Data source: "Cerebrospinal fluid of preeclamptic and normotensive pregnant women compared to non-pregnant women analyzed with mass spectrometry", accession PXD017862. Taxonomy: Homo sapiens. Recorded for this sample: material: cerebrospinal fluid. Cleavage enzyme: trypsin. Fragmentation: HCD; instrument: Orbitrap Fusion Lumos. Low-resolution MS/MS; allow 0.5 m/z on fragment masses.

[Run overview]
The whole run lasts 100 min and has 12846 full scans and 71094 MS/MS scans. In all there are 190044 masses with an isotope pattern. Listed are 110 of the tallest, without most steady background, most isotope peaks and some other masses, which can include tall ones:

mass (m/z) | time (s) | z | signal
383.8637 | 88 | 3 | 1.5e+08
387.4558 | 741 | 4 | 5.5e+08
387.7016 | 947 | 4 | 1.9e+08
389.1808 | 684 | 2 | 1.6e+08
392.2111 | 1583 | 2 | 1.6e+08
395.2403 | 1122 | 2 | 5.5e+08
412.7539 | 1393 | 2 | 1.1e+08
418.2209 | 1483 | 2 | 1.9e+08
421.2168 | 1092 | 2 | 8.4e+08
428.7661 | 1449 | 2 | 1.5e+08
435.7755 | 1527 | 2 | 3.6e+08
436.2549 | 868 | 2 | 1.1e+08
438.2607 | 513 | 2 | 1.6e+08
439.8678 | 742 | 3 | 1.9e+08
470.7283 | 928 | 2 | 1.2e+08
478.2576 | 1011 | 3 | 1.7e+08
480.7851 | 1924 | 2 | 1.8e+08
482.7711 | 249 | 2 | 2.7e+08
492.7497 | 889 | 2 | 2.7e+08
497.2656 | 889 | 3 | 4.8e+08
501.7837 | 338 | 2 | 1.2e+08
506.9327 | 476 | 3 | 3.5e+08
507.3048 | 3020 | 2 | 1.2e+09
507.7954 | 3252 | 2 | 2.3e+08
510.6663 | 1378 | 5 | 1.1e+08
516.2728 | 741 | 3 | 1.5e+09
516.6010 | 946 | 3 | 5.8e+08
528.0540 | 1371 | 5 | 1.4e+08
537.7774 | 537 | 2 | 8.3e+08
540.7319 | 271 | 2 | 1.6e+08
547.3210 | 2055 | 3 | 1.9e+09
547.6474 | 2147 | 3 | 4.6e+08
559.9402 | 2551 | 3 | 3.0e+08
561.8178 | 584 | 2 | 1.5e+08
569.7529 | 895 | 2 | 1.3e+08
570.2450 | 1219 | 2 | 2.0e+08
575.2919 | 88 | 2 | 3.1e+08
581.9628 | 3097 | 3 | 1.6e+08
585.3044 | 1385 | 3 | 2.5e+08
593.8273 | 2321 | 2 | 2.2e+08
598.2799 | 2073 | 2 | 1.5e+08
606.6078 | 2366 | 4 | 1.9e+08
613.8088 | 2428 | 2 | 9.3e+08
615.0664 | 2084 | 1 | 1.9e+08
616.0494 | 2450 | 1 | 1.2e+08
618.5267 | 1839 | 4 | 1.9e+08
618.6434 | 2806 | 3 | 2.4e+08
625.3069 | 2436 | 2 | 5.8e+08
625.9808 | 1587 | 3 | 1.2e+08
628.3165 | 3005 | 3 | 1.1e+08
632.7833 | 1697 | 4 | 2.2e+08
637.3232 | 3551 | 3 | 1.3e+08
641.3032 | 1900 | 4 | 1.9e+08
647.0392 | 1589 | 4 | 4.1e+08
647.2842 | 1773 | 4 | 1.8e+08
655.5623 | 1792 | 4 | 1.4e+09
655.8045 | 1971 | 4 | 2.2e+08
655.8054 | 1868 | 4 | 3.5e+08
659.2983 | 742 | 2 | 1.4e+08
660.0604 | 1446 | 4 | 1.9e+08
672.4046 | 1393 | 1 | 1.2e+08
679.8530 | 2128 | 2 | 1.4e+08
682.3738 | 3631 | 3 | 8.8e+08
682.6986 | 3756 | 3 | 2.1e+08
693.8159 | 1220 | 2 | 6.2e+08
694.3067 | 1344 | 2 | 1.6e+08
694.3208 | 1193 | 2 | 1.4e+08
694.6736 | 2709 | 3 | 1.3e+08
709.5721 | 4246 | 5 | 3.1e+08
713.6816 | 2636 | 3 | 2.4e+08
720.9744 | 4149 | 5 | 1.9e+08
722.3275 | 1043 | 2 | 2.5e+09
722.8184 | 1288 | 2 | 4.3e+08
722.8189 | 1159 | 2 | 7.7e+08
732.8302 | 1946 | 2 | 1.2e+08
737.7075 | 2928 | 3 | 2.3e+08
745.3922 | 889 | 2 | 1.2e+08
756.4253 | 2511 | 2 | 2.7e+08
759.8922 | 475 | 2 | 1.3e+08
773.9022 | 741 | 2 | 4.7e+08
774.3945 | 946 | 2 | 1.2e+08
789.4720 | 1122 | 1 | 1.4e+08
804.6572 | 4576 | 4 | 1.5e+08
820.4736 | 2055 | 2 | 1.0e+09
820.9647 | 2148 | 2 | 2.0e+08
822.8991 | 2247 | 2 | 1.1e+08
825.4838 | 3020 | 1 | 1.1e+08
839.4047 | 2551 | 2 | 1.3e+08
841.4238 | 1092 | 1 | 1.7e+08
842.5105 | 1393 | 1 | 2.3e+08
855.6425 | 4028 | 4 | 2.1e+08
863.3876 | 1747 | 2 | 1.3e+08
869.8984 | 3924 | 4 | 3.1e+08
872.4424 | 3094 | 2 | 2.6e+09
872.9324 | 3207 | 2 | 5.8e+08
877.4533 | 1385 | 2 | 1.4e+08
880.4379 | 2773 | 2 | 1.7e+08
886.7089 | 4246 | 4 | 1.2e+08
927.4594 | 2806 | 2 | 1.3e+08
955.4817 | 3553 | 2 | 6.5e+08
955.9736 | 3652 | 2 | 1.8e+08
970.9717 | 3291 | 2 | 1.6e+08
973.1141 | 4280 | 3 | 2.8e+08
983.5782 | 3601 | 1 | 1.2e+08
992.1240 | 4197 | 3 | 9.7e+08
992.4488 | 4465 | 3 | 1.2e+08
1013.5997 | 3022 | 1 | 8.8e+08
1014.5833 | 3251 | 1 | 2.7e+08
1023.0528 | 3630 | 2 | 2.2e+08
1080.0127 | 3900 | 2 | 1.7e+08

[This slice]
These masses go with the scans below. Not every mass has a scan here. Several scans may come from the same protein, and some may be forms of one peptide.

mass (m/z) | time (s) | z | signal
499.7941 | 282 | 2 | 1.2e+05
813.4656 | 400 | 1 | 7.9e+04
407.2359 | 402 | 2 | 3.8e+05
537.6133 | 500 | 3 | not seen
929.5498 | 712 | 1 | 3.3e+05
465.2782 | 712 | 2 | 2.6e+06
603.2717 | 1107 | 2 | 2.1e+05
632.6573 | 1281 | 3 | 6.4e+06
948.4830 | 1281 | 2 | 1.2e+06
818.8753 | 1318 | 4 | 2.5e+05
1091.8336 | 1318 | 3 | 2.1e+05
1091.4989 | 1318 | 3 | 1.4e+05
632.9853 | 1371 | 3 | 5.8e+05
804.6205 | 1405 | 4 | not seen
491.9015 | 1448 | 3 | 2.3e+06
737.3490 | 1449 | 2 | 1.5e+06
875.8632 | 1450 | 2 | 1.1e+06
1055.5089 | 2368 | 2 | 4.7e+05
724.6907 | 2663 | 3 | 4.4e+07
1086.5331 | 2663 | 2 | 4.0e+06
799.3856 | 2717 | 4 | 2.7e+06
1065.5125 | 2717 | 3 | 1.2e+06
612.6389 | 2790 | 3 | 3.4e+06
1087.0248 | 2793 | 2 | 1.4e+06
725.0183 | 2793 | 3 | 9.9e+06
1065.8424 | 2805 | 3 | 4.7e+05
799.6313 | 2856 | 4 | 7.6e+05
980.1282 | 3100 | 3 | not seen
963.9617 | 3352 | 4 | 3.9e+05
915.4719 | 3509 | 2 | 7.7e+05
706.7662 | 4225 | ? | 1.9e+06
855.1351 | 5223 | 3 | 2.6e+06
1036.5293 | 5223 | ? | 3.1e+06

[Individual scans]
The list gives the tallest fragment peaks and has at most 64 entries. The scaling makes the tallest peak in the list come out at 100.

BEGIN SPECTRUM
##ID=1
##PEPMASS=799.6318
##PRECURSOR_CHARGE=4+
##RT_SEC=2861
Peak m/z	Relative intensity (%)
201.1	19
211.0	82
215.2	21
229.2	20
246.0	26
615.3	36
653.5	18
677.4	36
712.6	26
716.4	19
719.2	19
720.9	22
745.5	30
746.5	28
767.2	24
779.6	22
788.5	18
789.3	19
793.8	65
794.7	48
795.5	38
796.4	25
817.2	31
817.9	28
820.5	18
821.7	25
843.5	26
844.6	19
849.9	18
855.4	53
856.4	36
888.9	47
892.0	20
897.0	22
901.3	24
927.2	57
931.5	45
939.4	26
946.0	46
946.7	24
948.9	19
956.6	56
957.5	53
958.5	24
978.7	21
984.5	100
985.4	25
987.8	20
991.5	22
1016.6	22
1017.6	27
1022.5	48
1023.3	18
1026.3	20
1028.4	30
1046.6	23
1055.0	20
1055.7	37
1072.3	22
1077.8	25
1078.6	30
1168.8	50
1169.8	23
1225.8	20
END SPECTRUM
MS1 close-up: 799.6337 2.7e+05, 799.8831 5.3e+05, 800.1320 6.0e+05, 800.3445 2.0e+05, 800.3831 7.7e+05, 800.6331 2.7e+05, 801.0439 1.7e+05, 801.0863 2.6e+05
Peak identities:
y27³⁺ 984.5
y8 956.6
y10 1168.8
y28³⁺ 1022.5
y24³⁺ 888.9
y9 1055.7
y5 615.3
y18²⁺ or b28³⁺ 1017.6
y7 843.5
b2 246.0
y10 iso1 1169.8
b2-NH3 229.2
Top hit: MNNGDVDLTSDRYSMVGGN(deam)LVINNPDKQK (speculative, 35%); or MNNGDVDLTSDRYSMVGGNLVINN(deam)PDKQK (speculative, 20%); or MNNGDVDLTSDRYSMVGGNLVIN(deam)NPDKQK (speculative, 15%); or MNN(deam)GDVDLTSDRYSMVGGNLVINNPDKQK (speculative, 10%)
The peaks do not settle the modification site.
Source protein: Contactin-1 (CNTN1, Q12860), if the peptide is right

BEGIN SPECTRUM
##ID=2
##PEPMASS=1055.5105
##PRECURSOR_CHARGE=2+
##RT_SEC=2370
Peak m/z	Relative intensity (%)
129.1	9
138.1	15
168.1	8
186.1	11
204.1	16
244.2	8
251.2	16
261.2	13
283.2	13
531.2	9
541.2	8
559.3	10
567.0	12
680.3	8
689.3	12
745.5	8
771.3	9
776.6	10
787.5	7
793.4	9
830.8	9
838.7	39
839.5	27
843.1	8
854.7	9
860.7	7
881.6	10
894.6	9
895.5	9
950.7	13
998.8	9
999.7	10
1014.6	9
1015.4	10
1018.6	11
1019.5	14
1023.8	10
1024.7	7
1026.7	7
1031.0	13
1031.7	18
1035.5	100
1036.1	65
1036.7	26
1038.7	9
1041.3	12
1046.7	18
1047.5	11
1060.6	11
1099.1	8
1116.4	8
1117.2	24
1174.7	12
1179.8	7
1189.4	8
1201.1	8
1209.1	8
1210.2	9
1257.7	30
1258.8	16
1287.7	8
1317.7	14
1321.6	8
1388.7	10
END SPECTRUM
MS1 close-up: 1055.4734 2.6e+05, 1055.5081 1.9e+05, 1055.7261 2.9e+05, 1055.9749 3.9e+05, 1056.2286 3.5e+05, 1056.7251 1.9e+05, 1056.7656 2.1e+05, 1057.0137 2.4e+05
Peak identities:
precursor-H2O²⁺ 1046.7
y2 261.2
y9 1174.7
y5 689.3
y8 1060.6
b6 559.3
y11 1388.7
y12²⁺ 776.6
y14²⁺ 854.7
a6 531.2
y1-H2O 129.1
y10 1287.7
b6-H2O 541.2
y2-NH3 244.2
Top hit: TEGDGVYTLNNEKQ(deam)WINK (fair, 80%)
Source protein: Haptoglobin (HP, P00738), if the peptide is right

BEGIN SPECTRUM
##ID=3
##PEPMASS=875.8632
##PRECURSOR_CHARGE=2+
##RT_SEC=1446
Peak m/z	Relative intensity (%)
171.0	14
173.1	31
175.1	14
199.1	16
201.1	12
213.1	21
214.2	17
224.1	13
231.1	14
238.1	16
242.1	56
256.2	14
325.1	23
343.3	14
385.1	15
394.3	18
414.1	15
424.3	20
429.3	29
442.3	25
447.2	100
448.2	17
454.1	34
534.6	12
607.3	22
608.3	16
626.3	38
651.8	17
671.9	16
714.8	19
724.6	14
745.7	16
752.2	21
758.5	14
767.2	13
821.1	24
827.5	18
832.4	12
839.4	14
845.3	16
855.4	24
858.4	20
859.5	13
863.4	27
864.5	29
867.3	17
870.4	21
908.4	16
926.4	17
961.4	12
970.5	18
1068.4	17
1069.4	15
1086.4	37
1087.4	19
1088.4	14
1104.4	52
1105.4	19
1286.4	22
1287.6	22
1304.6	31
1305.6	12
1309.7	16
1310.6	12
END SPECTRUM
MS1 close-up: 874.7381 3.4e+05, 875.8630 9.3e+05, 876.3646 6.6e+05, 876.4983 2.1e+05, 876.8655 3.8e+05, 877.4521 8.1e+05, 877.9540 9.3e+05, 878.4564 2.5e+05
Peak identities:
a7 626.3
a2 173.1
b10-H2O 864.5
b5 442.3
b5-H2O 424.3
y11 926.4
y15 1309.7
y11-H2O 908.4
a5 414.1
b2 201.1
y15 iso1 1310.6
Top hit: SLPGSPDGNGSSSCPTGSSG (tentative, 45%)
Source protein: Insulin-like growth factor-binding protein 6 (IGFBP6, P24592), if the peptide is right

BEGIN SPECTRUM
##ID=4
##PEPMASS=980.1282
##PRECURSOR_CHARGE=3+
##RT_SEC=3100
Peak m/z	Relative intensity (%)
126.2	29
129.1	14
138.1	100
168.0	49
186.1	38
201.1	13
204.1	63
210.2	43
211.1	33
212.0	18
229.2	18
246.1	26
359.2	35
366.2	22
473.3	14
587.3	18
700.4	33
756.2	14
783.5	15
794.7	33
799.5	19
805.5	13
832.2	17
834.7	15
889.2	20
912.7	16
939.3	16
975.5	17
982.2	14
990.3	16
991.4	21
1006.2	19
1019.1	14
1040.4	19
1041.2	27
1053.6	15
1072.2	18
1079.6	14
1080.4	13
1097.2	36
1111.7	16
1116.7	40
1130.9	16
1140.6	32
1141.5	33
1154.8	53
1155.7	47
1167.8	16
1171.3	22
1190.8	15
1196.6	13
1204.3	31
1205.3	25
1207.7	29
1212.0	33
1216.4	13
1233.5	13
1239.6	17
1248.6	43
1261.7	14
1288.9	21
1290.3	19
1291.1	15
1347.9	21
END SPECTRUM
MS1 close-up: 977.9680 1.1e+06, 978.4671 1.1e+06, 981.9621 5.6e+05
Peak identities:
y21²⁺ 1154.8
y20²⁺ 1097.2
y3 359.2
y6 700.4
y11 1140.6
y22²⁺ 1204.3
b2 246.1
y16²⁺ 889.2
y7 799.5
y24²⁺ 1290.3
y19²⁺ 1040.4
y5 587.3
y12 1239.6
y18²⁺ 990.3
y8 912.7
b22-H2O²⁺ 1167.8
y23²⁺ 1261.7
y4 473.3
y1-H2O 129.1
b23²⁺ 1233.5
Top hit: MNNGDVDLTSDRYSMVGGNLVINNPDK (firm, 99%)
Source protein: Contactin-1 (CNTN1, Q12860)

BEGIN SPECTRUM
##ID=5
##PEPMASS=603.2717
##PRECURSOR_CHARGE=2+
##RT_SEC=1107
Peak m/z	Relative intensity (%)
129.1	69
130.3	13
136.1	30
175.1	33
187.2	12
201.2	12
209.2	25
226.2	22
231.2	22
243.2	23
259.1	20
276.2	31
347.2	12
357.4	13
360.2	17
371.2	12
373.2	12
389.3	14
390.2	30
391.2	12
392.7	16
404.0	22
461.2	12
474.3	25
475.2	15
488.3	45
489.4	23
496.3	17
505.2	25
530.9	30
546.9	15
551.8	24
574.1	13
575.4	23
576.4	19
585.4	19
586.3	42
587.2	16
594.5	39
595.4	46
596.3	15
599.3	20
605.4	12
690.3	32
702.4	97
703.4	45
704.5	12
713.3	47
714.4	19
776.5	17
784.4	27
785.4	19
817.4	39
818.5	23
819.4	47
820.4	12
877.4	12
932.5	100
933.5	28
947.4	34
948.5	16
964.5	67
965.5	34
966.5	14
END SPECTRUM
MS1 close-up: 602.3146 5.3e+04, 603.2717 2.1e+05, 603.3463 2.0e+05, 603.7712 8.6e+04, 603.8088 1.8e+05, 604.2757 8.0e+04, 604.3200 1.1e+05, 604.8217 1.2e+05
Peak identities: none made
Top hit: unassigned

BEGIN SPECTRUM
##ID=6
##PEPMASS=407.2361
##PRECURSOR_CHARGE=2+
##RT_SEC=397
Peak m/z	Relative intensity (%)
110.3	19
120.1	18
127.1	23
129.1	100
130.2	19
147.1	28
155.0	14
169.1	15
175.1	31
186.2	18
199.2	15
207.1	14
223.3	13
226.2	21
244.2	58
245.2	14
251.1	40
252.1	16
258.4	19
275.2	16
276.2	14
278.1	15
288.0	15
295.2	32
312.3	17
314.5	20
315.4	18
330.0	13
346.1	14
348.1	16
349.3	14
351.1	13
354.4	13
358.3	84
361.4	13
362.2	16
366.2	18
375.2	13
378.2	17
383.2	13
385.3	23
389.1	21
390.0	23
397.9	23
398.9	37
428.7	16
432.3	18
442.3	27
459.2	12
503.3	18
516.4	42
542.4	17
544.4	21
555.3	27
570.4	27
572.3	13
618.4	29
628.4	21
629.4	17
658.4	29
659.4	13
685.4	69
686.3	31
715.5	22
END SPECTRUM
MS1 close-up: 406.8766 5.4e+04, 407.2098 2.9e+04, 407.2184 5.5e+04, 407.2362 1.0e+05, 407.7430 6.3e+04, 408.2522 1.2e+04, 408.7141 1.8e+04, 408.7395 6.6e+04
Peak identities:
y1-H2O 129.1
y7 685.4
y2 244.2
y7 iso1 686.3
y1 147.1
b6 570.4
y6 628.4
b2 186.2
y4 432.3
b2-NH3 169.1
y3 375.2
Top hit: KGPVGMPK (firm, 98%)
Source protein: WAP, Kazal, immunoglobulin, Kunitz and NTR domain-containing protein 2 (WFIKKN2, Q8TEU8)

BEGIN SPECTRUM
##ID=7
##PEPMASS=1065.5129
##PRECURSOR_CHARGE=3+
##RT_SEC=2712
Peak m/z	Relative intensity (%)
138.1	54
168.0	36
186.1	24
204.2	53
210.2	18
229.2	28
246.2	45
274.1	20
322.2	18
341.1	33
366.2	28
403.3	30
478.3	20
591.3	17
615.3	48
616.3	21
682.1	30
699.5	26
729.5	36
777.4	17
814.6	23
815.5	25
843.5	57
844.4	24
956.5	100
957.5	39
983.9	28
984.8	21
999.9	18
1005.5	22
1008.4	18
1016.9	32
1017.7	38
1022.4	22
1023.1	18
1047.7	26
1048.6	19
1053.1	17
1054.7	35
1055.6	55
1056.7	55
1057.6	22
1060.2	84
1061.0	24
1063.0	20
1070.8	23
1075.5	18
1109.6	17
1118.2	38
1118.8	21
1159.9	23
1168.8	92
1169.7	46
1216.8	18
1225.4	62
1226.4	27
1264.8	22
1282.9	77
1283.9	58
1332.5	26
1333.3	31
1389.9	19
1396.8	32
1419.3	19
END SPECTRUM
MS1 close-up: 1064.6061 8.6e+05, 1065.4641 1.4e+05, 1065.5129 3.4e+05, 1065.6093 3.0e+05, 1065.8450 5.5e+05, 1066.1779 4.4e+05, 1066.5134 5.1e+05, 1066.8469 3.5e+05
Against scan 4, this peptide measures about 256.15 Da heavier. The peaks in common include that scan's b2. Shifted by that mass: scan 4's y3 to 615.3 (y5 here), y4 to 729.5 (y6 here), y5 to 843.5 (y7 here), y6 to 956.5 (y8 here), y7 to 1055.6 (y9 here).
Peak identities:
y8 956.5
y10 or y21²⁺ 1168.8
y23²⁺ or y11 1282.9
y22²⁺ 1225.4
y7 843.5
y9 1055.6
y2²⁺ 138.1
y5 615.3
b2 246.2
y8 iso1 957.5
y20²⁺ 1118.2
y6 729.5
y18²⁺ or b28³⁺ 1016.9
y13 1396.8
y3 403.3
y27³⁺ 983.9
b2-NH3 229.2
y24²⁺ 1332.5
y7 iso1 844.4
b20²⁺ 1070.8
y11-H2O 1264.8
y5 iso1 616.3
y25²⁺ 1389.9
Top hit: MNNGDVDLTSDRYSMVGGNLVINNPDKQK (firm, 99%)
Source protein: Contactin-1 (CNTN1, Q12860)

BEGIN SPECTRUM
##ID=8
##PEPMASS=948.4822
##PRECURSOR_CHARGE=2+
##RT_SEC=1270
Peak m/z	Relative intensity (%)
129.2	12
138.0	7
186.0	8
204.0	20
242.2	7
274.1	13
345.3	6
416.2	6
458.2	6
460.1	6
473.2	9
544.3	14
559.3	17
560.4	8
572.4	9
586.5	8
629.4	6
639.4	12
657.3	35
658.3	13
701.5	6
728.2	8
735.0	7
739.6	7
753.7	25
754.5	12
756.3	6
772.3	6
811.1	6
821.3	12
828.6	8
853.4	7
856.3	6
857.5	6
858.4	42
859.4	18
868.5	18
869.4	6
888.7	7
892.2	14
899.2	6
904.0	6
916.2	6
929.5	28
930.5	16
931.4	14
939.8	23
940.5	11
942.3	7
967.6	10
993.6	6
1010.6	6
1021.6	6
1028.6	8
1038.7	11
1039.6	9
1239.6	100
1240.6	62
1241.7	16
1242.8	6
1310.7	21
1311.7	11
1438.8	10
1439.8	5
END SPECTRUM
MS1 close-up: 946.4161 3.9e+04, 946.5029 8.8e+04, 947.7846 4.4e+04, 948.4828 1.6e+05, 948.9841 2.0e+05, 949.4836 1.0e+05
Peak identities:
y14 1239.6
y14 iso1 1240.6
y10 858.4
b7 657.3
y11 929.5
precursor-H2O²⁺ 939.8
y15 1310.7
y10 iso1 859.4
b9 868.5
y7 559.3
y11 iso1 930.5
y20²⁺ 892.2
b7 iso1 658.3
b7-H2O 639.4
b11 1038.7
y15 iso1 1311.7
b10 967.6
y17 1438.8
b11 iso1 1039.6
y12 1028.6
b6 586.5
y7 iso1 560.4
b2 242.2
b11-NH3 1021.6
b4 458.2
b9 iso1 869.4
a7 629.4
y6 460.1
y17 iso1 1439.8
Top hit: IKTDGAAPNVAPSDVGGGGGR (firm, 99%)
Source protein: Contactin-1 (CNTN1, Q12860)

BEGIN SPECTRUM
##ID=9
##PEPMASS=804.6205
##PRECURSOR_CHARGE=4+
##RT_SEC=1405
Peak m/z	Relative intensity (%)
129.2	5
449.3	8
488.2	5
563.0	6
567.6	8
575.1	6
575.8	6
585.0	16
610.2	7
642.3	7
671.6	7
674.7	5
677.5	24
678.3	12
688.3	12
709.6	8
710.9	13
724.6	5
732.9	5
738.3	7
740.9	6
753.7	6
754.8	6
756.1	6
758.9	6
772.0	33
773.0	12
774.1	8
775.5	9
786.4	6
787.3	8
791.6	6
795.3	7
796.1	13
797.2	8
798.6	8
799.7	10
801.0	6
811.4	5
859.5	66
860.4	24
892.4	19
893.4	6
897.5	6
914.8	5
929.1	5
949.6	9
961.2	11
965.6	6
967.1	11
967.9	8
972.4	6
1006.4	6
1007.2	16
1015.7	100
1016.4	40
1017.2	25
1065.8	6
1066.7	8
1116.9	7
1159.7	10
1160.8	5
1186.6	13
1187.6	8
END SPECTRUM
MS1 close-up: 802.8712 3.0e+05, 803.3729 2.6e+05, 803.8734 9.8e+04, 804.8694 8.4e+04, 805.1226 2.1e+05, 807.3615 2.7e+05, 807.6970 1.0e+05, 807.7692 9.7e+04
Peak identities:
y19²⁺ 1015.7
y16²⁺ 859.5
y19³⁺ 677.5
b11-H2O²⁺ 585.0
b11 1186.6
y18²⁺ 967.1
y8 949.6
b11 iso1 1187.6
b15²⁺ 798.6
b8²⁺ 449.3
b5 642.3
b8 897.5
Top hit: DQQRNPGTSTTPSQPNSAGVQDTEMGPCRR (good, 90%)
Source protein: Insulin-like growth factor-binding protein 6 (IGFBP6, P24592)

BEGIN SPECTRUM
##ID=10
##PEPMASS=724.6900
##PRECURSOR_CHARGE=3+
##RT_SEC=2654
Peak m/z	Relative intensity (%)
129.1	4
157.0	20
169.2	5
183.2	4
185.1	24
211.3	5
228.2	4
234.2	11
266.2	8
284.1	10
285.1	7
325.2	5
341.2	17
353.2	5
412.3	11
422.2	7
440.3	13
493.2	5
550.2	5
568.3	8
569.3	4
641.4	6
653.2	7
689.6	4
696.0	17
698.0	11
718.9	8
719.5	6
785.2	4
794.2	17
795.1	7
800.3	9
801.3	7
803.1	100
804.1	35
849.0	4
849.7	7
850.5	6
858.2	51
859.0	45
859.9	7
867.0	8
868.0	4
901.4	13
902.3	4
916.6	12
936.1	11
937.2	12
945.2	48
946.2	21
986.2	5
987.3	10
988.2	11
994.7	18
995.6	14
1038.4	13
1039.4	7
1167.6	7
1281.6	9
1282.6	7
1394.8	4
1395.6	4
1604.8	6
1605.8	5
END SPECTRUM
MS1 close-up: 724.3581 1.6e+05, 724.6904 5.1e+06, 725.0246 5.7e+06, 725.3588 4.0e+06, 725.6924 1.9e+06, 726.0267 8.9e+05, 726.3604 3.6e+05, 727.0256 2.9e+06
Peak identities:
y14²⁺ 803.1
y17²⁺ 945.2
b2 185.1
a2 157.0
y18²⁺ 994.7
b4 341.2
y14-H2O²⁺ or y14-NH3²⁺ 794.2
y19³⁺ 696.0
b5 440.3
y9 1038.4
y8 901.4
y16²⁺ 916.6
y17-H2O²⁺ 936.1
y12²⁺ 698.0
y2 234.2
a5 412.3
b3 284.1
y7 800.3
y11 1281.6
y15²⁺ or b16-H2O²⁺ 867.0
precursor-H2O³⁺ 718.9
b6 568.3
b3-H2O 266.2
y11 iso1 1282.6
y10 1167.6
y9 iso1 1039.4
y6 653.2
y14 1604.8
y11²⁺ 641.4
y14 iso1 1605.8
b6-H2O 550.2
y5 493.2
y1-H2O 129.1
y3²⁺ 183.2
y8 iso1 902.3
Top hit: SPVGVQPILNEHTFC(cam)AGMSK (firm, 99%)
Source protein: Haptoglobin (HP, P00738)

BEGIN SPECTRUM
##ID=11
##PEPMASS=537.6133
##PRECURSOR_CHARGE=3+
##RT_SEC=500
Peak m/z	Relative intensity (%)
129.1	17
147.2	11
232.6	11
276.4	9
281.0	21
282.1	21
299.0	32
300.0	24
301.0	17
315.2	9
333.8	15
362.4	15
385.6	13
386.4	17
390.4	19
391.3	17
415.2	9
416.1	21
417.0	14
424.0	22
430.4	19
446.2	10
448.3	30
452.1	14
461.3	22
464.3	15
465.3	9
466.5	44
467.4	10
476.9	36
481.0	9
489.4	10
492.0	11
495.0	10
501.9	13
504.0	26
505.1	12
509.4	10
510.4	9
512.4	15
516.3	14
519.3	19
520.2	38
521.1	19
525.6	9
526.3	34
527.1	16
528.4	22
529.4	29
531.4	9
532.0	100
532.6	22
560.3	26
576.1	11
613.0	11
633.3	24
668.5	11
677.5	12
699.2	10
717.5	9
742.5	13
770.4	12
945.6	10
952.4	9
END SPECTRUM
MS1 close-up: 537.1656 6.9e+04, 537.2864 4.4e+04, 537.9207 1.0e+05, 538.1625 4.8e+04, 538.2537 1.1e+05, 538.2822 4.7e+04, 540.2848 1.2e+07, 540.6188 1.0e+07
Peak identities:
precursor-H2O³⁺ 532.0
b10²⁺ 476.9
b11²⁺ 526.3
b9²⁺ 448.3
y5 560.3
y4 461.3
b6²⁺ 333.8
b7²⁺ 362.4
b4 464.3
b12²⁺ 576.1
y1 147.2
y10 945.6
b4-H2O 446.2
b10 952.4
b5²⁺ 276.4
Top hit: VRAHSDGGDGVVSQVK (firm, 99%)
Source protein: Contactin-1 (CNTN1, Q12860)

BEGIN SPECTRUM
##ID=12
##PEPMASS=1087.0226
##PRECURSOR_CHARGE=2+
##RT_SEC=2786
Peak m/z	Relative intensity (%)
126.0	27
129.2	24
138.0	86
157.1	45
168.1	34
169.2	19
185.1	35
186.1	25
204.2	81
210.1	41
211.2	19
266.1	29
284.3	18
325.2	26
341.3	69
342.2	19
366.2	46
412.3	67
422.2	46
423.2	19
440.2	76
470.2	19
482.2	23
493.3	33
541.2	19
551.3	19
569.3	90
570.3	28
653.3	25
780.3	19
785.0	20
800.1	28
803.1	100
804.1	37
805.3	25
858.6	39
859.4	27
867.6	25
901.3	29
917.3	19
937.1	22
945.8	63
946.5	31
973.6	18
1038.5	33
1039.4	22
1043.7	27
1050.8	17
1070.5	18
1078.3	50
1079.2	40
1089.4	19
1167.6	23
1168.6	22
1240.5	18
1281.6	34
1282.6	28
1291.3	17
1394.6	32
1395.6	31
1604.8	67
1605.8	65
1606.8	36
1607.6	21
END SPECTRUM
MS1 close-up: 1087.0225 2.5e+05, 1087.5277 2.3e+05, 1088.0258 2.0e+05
Compared with scan 10, the neutral mass is about 0.98 Da heavier. Recurring here: that scan's y5, y6, y8, y9, y10, y11, y14 and y14²⁺.
Peak identities:
y14²⁺ 803.1
b6 569.3
b5 440.2
b4 341.3
a5 412.3
y14 1604.8
y14 iso1 1605.8
y17²⁺ 945.8
precursor-H2O²⁺ 1078.3
y4 422.2
a2 157.1
b2 185.1
y11 1281.6
y9 1038.5
y5 493.3
y12 1394.6
y12 iso1 1395.6
y8 901.3
b3-H2O 266.1
b6 iso1 570.3
y11 iso1 1282.6
y19²⁺ 1043.7
y6 653.3
y15²⁺ or b16-H2O²⁺ 867.6
y1-H2O 129.2
y10 1167.6
y9 iso1 1039.4
y16²⁺ 917.3
b6-H2O 551.3
b3 284.3
Top hit: SPVGVQ(deam)PILNEHTFC(cam)AGMSK (firm, 98%)
Source protein: Haptoglobin (HP, P00738)

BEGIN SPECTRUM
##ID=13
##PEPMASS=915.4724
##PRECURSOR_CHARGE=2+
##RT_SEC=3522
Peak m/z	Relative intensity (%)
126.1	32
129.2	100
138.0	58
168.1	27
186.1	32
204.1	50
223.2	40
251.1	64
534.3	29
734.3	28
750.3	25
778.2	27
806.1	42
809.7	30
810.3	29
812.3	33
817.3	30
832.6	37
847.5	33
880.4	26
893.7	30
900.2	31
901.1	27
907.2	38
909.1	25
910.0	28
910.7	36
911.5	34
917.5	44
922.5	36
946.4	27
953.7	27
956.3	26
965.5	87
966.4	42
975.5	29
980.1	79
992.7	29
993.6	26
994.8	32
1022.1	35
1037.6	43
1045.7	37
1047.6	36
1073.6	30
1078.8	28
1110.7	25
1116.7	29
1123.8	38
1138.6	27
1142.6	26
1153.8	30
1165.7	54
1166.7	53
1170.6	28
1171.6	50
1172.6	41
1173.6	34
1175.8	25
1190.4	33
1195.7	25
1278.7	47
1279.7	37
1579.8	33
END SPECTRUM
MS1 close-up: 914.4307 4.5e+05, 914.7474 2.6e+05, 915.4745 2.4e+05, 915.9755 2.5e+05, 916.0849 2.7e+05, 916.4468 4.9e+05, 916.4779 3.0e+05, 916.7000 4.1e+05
Peak identities:
b2 251.1
y9 1165.7
y10 1278.7
y8 1037.6
a2 223.2
y10 iso1 1279.7
b8 922.5
y13 1579.8
b5-H2O 534.3
Top hit: HLDSVLQQ(deam)LQTEVYR (tentative, 55%); or HLDSVLQQLQ(deam)TEVYR (speculative, 15%); or HLDSVLQ(deam)QLQTEVYR (speculative, 5%)
The peaks do not settle the modification site.
Source protein: Insulin-like growth factor-binding protein 6 (IGFBP6, P24592), if the peptide is right

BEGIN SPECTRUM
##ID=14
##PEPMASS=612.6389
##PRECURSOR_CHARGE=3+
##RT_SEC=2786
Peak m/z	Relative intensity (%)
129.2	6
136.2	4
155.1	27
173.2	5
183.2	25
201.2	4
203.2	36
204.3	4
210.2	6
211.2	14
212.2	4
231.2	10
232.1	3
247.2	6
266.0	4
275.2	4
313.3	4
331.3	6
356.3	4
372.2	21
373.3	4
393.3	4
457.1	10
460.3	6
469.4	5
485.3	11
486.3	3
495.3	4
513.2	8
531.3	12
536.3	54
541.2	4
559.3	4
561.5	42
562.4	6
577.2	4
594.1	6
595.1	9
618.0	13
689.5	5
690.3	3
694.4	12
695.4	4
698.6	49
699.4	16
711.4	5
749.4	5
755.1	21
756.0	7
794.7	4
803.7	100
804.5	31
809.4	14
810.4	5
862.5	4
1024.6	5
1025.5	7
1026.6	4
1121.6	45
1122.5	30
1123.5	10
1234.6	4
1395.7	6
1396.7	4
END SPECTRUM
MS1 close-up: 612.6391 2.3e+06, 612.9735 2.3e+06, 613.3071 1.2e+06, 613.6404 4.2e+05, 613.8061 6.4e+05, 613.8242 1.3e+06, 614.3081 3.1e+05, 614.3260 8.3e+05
Peak identities: none made
Top hit: unassigned

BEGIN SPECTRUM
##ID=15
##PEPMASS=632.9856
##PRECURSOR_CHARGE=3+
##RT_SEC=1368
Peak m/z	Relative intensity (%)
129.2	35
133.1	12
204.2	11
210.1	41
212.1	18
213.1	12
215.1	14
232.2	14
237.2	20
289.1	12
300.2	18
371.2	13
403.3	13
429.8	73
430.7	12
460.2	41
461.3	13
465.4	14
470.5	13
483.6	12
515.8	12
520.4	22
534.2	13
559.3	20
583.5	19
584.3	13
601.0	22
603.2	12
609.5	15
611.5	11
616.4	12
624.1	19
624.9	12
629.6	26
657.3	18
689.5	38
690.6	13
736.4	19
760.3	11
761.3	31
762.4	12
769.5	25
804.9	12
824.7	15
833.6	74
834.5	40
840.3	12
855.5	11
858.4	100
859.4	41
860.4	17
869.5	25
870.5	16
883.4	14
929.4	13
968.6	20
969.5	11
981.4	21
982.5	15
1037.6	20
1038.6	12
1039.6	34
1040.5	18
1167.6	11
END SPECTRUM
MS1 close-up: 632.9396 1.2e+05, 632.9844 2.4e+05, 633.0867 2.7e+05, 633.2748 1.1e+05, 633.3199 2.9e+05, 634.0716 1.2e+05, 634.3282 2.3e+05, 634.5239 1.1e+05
Compared with scan 8, the neutral mass is about 0.99 Da heavier. Recurring here: that scan's b7, y6, y7, y10 and y11.
Peak identities:
y10 858.4
b19²⁺ 833.6
y10²⁺ 429.8
y6 460.2
y10 iso1 859.4
b11 1039.6
y9 761.3
b9 869.5
b11²⁺ 520.4
b10 968.6
y7 559.3
b7 657.3
b11 iso1 1040.5
b9 iso1 870.5
b19-H2O²⁺ 824.7
y11²⁺ 465.4
y2 232.2
y6 iso1 461.3
y11 929.4
y5 403.3
y3 289.1
y9 iso1 762.4
b18²⁺ 804.9
b10 iso1 969.5
Top hit: IKTDGAAPN(deam)VAPSDVGGGGGR (good, 95%)
Source protein: Contactin-1 (CNTN1, Q12860)

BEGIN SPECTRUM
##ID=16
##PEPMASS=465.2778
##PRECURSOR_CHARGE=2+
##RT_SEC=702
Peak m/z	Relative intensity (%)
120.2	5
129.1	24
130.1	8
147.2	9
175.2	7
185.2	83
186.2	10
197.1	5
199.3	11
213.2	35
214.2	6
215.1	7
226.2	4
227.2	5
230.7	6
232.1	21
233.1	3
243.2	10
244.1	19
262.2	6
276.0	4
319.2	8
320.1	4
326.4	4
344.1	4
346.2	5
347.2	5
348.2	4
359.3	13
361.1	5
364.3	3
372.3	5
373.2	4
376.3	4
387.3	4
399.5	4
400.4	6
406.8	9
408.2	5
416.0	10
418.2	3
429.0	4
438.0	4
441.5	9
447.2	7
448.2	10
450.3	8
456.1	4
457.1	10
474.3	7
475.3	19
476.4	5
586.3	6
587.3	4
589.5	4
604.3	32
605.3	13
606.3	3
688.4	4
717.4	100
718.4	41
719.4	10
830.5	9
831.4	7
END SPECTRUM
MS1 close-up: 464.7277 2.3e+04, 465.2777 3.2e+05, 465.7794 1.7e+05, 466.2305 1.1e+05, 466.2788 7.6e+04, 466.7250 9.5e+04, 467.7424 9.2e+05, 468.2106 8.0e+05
Peak identities:
y6 717.4
a2 185.2
y6 iso1 718.4
b2 213.2
y5 604.3
y1-H2O 129.1
y2 244.1
y4 475.3
y5 iso1 605.3
y6²⁺ 359.3
y7²⁺ 416.0
y7 830.5
y7-H2O²⁺ 406.8
y1 147.2
y5-H2O 586.3
y4 iso1 476.4
y3 372.3
y2-NH3 227.2
y2-H2O 226.2
b3 326.4
Top hit: VIIECKPK (firm, 99%)
Source protein: Contactin-1 (CNTN1, Q12860)

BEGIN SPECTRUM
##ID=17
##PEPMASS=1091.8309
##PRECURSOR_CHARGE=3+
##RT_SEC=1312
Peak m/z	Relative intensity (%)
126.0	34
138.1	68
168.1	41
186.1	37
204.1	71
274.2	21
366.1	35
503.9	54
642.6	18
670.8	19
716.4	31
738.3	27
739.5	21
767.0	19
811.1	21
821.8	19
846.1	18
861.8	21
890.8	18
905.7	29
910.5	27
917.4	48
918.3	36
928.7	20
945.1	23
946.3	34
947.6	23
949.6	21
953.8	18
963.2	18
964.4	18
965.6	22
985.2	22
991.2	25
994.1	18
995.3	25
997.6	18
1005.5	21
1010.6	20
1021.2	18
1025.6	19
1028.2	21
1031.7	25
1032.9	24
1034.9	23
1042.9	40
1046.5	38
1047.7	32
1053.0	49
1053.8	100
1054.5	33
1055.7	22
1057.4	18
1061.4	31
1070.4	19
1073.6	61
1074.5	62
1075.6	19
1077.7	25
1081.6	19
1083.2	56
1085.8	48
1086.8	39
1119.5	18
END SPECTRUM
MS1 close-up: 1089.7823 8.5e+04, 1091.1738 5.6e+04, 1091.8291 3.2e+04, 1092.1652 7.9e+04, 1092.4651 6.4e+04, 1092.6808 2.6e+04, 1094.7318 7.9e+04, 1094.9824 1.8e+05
Peak identities:
y8²⁺ 503.9
precursor-H2O³⁺ 1085.8
y18²⁺ 995.3
y28³⁺ 1010.6
b19²⁺ 963.2
Top hit: DQQRNPGTSTTPSQPNSAGVQDTEMGPC(cam)RR as its M+1 isotope (tentative, 55%)
Source protein: Insulin-like growth factor-binding protein 6 (IGFBP6, P24592), if the peptide is right

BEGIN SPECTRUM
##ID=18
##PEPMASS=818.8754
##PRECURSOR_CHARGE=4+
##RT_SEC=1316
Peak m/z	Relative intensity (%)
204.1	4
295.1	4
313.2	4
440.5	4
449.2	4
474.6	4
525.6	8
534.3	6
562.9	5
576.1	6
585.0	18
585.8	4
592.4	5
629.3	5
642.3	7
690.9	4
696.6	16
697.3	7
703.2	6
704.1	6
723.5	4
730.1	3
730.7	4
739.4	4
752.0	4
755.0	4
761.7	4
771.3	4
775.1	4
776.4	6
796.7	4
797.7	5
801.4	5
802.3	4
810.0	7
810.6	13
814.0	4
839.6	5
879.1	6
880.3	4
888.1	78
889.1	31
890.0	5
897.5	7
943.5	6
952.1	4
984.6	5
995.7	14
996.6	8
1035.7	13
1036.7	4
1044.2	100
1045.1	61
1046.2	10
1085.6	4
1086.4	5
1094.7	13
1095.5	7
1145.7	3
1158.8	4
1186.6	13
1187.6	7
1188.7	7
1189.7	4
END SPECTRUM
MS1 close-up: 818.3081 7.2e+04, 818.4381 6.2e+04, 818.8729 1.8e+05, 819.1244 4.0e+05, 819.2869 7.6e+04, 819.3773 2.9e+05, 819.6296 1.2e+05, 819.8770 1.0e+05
Compared with scan 9, this peptide measures about 57.02 Da heavier. The peaks in common include scan 9's b5, b8 and b11. Moved by the same mass, divided by the ion's charge: that scan's y16²⁺ to 888.1, y18²⁺ to 995.7, y19²⁺ to 1044.2, y19³⁺ to 696.6.
Peak identities:
y19²⁺ 1044.2
y16²⁺ 888.1
b11-H2O²⁺ 585.0
y19³⁺ 696.6
y18²⁺ 995.7
b11 1186.6
y20²⁺ 1094.7
b5 642.3
b8 897.5
b11 iso1 1187.6
y22²⁺ 1188.7
y6 776.4
b9 984.6
b6 739.4
y17²⁺ 952.1
b10 1085.6
Top hit: DQQRNPGTSTTPSQPNSAGVQDTEMGPC(cam)RR (good, 90%)
Source protein: Insulin-like growth factor-binding protein 6 (IGFBP6, P24592)

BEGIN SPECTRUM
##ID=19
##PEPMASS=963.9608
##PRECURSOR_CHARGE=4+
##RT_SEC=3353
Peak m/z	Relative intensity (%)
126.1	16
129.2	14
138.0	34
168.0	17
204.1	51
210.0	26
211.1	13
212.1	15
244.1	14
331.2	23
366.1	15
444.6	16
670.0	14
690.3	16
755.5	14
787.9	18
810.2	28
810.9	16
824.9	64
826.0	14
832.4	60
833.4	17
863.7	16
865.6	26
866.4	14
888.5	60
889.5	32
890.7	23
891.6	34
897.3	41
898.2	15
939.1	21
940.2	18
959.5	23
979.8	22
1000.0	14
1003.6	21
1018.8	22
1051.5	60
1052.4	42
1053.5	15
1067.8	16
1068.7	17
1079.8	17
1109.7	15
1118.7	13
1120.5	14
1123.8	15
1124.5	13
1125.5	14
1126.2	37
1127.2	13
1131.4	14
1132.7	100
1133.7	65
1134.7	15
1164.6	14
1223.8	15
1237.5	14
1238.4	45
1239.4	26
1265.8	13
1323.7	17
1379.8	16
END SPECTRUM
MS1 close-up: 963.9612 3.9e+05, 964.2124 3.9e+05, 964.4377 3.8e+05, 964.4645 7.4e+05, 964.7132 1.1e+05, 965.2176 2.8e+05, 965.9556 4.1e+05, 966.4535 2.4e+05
Peak identities:
b20²⁺ 1132.7
y8 888.5
y9 1051.5
y2 204.1
y9 iso1 1052.4
b24³⁺ 897.3
y8 iso1 889.5
b16²⁺ 865.6
precursor-H2O⁴⁺ 959.5
b18²⁺ 1003.6
b17²⁺ 939.1
b21³⁺ 787.9
b19²⁺ 1067.8
y12²⁺ 690.3
b23³⁺ 863.7
y12 1379.8
y10 1164.6
a1 or y1-H2O 129.2
b20³⁺ 755.5
b22²⁺ 1237.5
y11 1265.8
Top hit: RYGHGVSEEDKGFGPIFEEQ(deam)PINTIYPEESLEGK (speculative, 35%)
Source protein: Contactin-1 (CNTN1, Q12860), if the peptide is right

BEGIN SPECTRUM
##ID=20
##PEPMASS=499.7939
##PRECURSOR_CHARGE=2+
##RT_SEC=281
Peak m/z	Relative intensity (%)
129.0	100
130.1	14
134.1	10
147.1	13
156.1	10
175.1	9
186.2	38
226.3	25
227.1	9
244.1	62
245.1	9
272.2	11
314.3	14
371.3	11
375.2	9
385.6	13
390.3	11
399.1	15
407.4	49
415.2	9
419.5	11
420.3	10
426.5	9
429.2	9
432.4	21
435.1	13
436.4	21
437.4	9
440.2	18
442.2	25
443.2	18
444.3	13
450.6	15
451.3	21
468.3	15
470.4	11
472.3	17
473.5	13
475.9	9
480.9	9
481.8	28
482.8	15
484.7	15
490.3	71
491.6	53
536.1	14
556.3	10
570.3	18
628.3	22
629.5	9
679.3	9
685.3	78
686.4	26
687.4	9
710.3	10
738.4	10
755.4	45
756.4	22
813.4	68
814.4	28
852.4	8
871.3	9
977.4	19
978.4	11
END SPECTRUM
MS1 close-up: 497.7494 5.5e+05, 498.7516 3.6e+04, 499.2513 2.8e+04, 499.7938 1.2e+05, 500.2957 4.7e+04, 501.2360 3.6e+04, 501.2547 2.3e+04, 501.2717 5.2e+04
Compared with scan 6, this peptide measures about 185.12 Da heavier. Shared peaks include that scan's y1, y2, y3, y6 and y7. Shifted by that mass: scan 6's b2 to 371.3 (b4 here), b6 to 755.4 (b8 here).
Peak identities:
y1-H2O 129.0
y7 685.3
precursor-H2O²⁺ 490.3
y8 813.4
y2 244.1
precursor-NH3²⁺ 491.6
y8²⁺ 407.4
b8 755.4
b2 186.2
y8 iso1 814.4
y7 iso1 686.4
y6 628.3
b8 iso1 756.4
b5 468.3
b3 314.3
y1 147.1
b4 371.3
b8-NH3 738.4
y4-NH3 415.2
y3 375.2
y6 iso1 629.5
b9 852.4
Top hit: GKKGPVGMPK (firm, 99%)
Source protein: WAP, Kazal, immunoglobulin, Kunitz and NTR domain-containing protein 2 (WFIKKN2, Q8TEU8)

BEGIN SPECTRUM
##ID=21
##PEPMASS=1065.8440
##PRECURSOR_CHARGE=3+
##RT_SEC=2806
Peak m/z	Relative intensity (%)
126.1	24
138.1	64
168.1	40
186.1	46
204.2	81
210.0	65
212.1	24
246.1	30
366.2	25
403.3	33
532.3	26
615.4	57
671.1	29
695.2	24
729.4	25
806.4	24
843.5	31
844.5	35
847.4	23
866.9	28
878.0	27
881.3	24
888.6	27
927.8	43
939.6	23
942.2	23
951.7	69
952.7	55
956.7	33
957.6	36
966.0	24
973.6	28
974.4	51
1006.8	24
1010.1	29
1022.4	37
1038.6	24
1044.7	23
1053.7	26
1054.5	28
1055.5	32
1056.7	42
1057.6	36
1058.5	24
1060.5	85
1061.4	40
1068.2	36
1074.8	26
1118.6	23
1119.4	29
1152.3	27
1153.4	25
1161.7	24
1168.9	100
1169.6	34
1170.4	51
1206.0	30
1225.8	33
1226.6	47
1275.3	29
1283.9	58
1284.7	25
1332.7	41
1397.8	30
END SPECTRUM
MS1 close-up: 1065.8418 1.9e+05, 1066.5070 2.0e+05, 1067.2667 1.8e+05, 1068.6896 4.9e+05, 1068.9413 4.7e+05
Against scan 7, the neutral mass is about 0.99 Da heavier. Shared peaks include scan 7's b2, y2²⁺, y3, y5, y6, y20²⁺, y22²⁺ and y24²⁺.
Peak identities:
y2²⁺ 138.1
y11 1283.9
y5 615.4
y9 1056.7
y24²⁺ 1332.7
y28³⁺ 1022.4
y8 957.6
y7 844.5
y10 1169.6
y22²⁺ 1225.8
y3 403.3
y13 1397.8
b2 246.1
y12²⁺ 671.1
b5 532.3
y6 729.4
y9-H2O 1038.6
y20²⁺ 1118.6
y17²⁺ or y8-H2O 939.6
Top hit: MNNGDVDLTSDRYSMVGGNLVIN(deam)NPDKQK (fair, 65%); or MNNGDVDLTSDRYSMVGGNLVINN(deam)PDKQK (speculative, 25%)
The peaks do not settle the modification site.
Source protein: Contactin-1 (CNTN1, Q12860)

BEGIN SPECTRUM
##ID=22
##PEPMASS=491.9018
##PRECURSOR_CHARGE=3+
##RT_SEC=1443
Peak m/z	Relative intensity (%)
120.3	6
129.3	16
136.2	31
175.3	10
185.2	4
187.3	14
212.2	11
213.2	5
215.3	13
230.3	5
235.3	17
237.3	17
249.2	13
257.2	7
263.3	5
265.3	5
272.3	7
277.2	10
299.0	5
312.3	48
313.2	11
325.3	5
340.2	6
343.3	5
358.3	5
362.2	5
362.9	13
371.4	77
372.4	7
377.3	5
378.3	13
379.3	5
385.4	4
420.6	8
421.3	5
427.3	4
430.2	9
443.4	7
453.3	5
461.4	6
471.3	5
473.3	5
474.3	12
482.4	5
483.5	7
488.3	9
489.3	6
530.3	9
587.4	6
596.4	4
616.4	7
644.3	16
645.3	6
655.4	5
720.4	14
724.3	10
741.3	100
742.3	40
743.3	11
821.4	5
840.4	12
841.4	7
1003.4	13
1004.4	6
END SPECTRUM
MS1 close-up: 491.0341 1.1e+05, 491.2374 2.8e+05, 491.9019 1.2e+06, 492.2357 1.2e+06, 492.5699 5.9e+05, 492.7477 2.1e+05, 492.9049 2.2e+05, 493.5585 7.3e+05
Peak identities:
y6 741.3
y6²⁺ 371.4
y2 312.3
y6 iso1 742.3
imm Y 136.2
y5 644.3
b2 or b3²⁺ 129.3
y8 1003.4
y7 840.4
y1 175.3
y6-NH3 724.3
y4 530.3
b3 257.2
b6-H2O 616.4
y7 iso1 841.4
y8 iso1 1004.4
b4-H2O 340.2
y5 iso1 645.3
b5-H2O 453.3
b5 471.3
y3 427.3
Top hit: GAQTLYVPNCDHR (firm, 99%)
Source protein: Insulin-like growth factor-binding protein 6 (IGFBP6, P24592)

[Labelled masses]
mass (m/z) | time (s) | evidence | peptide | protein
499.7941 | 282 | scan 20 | GKKGPVGMPK | WFIKKN2
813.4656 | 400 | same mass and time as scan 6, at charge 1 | KGPVGMPK | WFIKKN2
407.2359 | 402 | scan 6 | KGPVGMPK | WFIKKN2
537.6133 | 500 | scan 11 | VRAHSDGGDGVVSQVK | CNTN1
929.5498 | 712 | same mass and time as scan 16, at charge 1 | VIIECKPK | CNTN1
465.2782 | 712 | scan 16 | VIIECKPK | CNTN1
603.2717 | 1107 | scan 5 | not assigned | -
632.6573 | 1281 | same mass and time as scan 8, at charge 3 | IKTDGAAPNVAPSDVGGGGGR | CNTN1
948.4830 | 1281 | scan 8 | IKTDGAAPNVAPSDVGGGGGR | CNTN1
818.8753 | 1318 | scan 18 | DQQRNPGTSTTPSQPNSAGVQDTEMGPC(cam)RR | IGFBP6
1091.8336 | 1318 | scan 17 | DQQRNPGTSTTPSQPNSAGVQDTEMGPC(cam)RR as its M+1 isotope (uncertain) | IGFBP6, if the peptide is right
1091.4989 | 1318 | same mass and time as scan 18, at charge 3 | DQQRNPGTSTTPSQPNSAGVQDTEMGPC(cam)RR | IGFBP6
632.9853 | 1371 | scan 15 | IKTDGAAPN(deam)VAPSDVGGGGGR | CNTN1
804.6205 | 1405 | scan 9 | DQQRNPGTSTTPSQPNSAGVQDTEMGPCRR | IGFBP6
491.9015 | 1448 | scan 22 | GAQTLYVPNCDHR | IGFBP6
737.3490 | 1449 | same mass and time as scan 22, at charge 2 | GAQTLYVPNCDHR | IGFBP6
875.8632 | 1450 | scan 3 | SLPGSPDGNGSSSCPTGSSG (only a guess) | IGFBP6, if the peptide is right
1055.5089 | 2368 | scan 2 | TEGDGVYTLNNEKQ(deam)WINK (uncertain) | HP, if the peptide is right
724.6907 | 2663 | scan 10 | SPVGVQPILNEHTFC(cam)AGMSK | HP
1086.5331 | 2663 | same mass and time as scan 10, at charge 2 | SPVGVQPILNEHTFC(cam)AGMSK | HP
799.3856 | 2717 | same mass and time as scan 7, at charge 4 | MNNGDVDLTSDRYSMVGGNLVINNPDKQK | CNTN1
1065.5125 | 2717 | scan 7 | MNNGDVDLTSDRYSMVGGNLVINNPDKQK | CNTN1
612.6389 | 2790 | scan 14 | not assigned | -
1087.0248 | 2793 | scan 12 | SPVGVQ(deam)PILNEHTFC(cam)AGMSK | HP
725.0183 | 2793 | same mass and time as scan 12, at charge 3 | SPVGVQ(deam)PILNEHTFC(cam)AGMSK | HP
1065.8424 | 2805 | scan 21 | MNNGDVDLTSDRYSMVGGNLVIN(deam)NPDKQK (site uncertain) | CNTN1
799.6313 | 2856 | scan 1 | MNNGDVDLTSDRYSMVGGN(deam)LVINNPDKQK (only a guess) | CNTN1, if the peptide is right
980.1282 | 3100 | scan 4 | MNNGDVDLTSDRYSMVGGNLVINNPDK | CNTN1
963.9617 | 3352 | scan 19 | RYGHGVSEEDKGFGPIFEEQ(deam)PINTIYPEESLEGK (only a guess) | CNTN1, if the peptide is right
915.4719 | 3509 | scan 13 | HLDSVLQQ(deam)LQTEVYR (uncertain) | IGFBP6, if the peptide is right
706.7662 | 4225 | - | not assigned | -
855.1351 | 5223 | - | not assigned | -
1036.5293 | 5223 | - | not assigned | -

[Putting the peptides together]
- Scans 4, 7, 8, 11, 15, 16 and 21: 5 peptides of Contactin-1 (CNTN1, Q12860). These scans cover residues 79-107, 432-439, 699-719 and 976-991 of its 1018 residues. Scans 1 and 19 may belong here too.
- Scans 6 and 20: 2 peptides of WAP, Kazal, immunoglobulin, Kunitz and NTR domain-containing protein 2 (WFIKKN2, Q8TEU8). These scans cover residues 98-107 of its 576 residues.
- Scans 9, 18 and 22: 2 peptides of Insulin-like growth factor-binding protein 6 (IGFBP6, P24592). These scans cover residues 136-165 and 181-193 of its 240 residues. Scans 3, 13 and 17 may belong here too.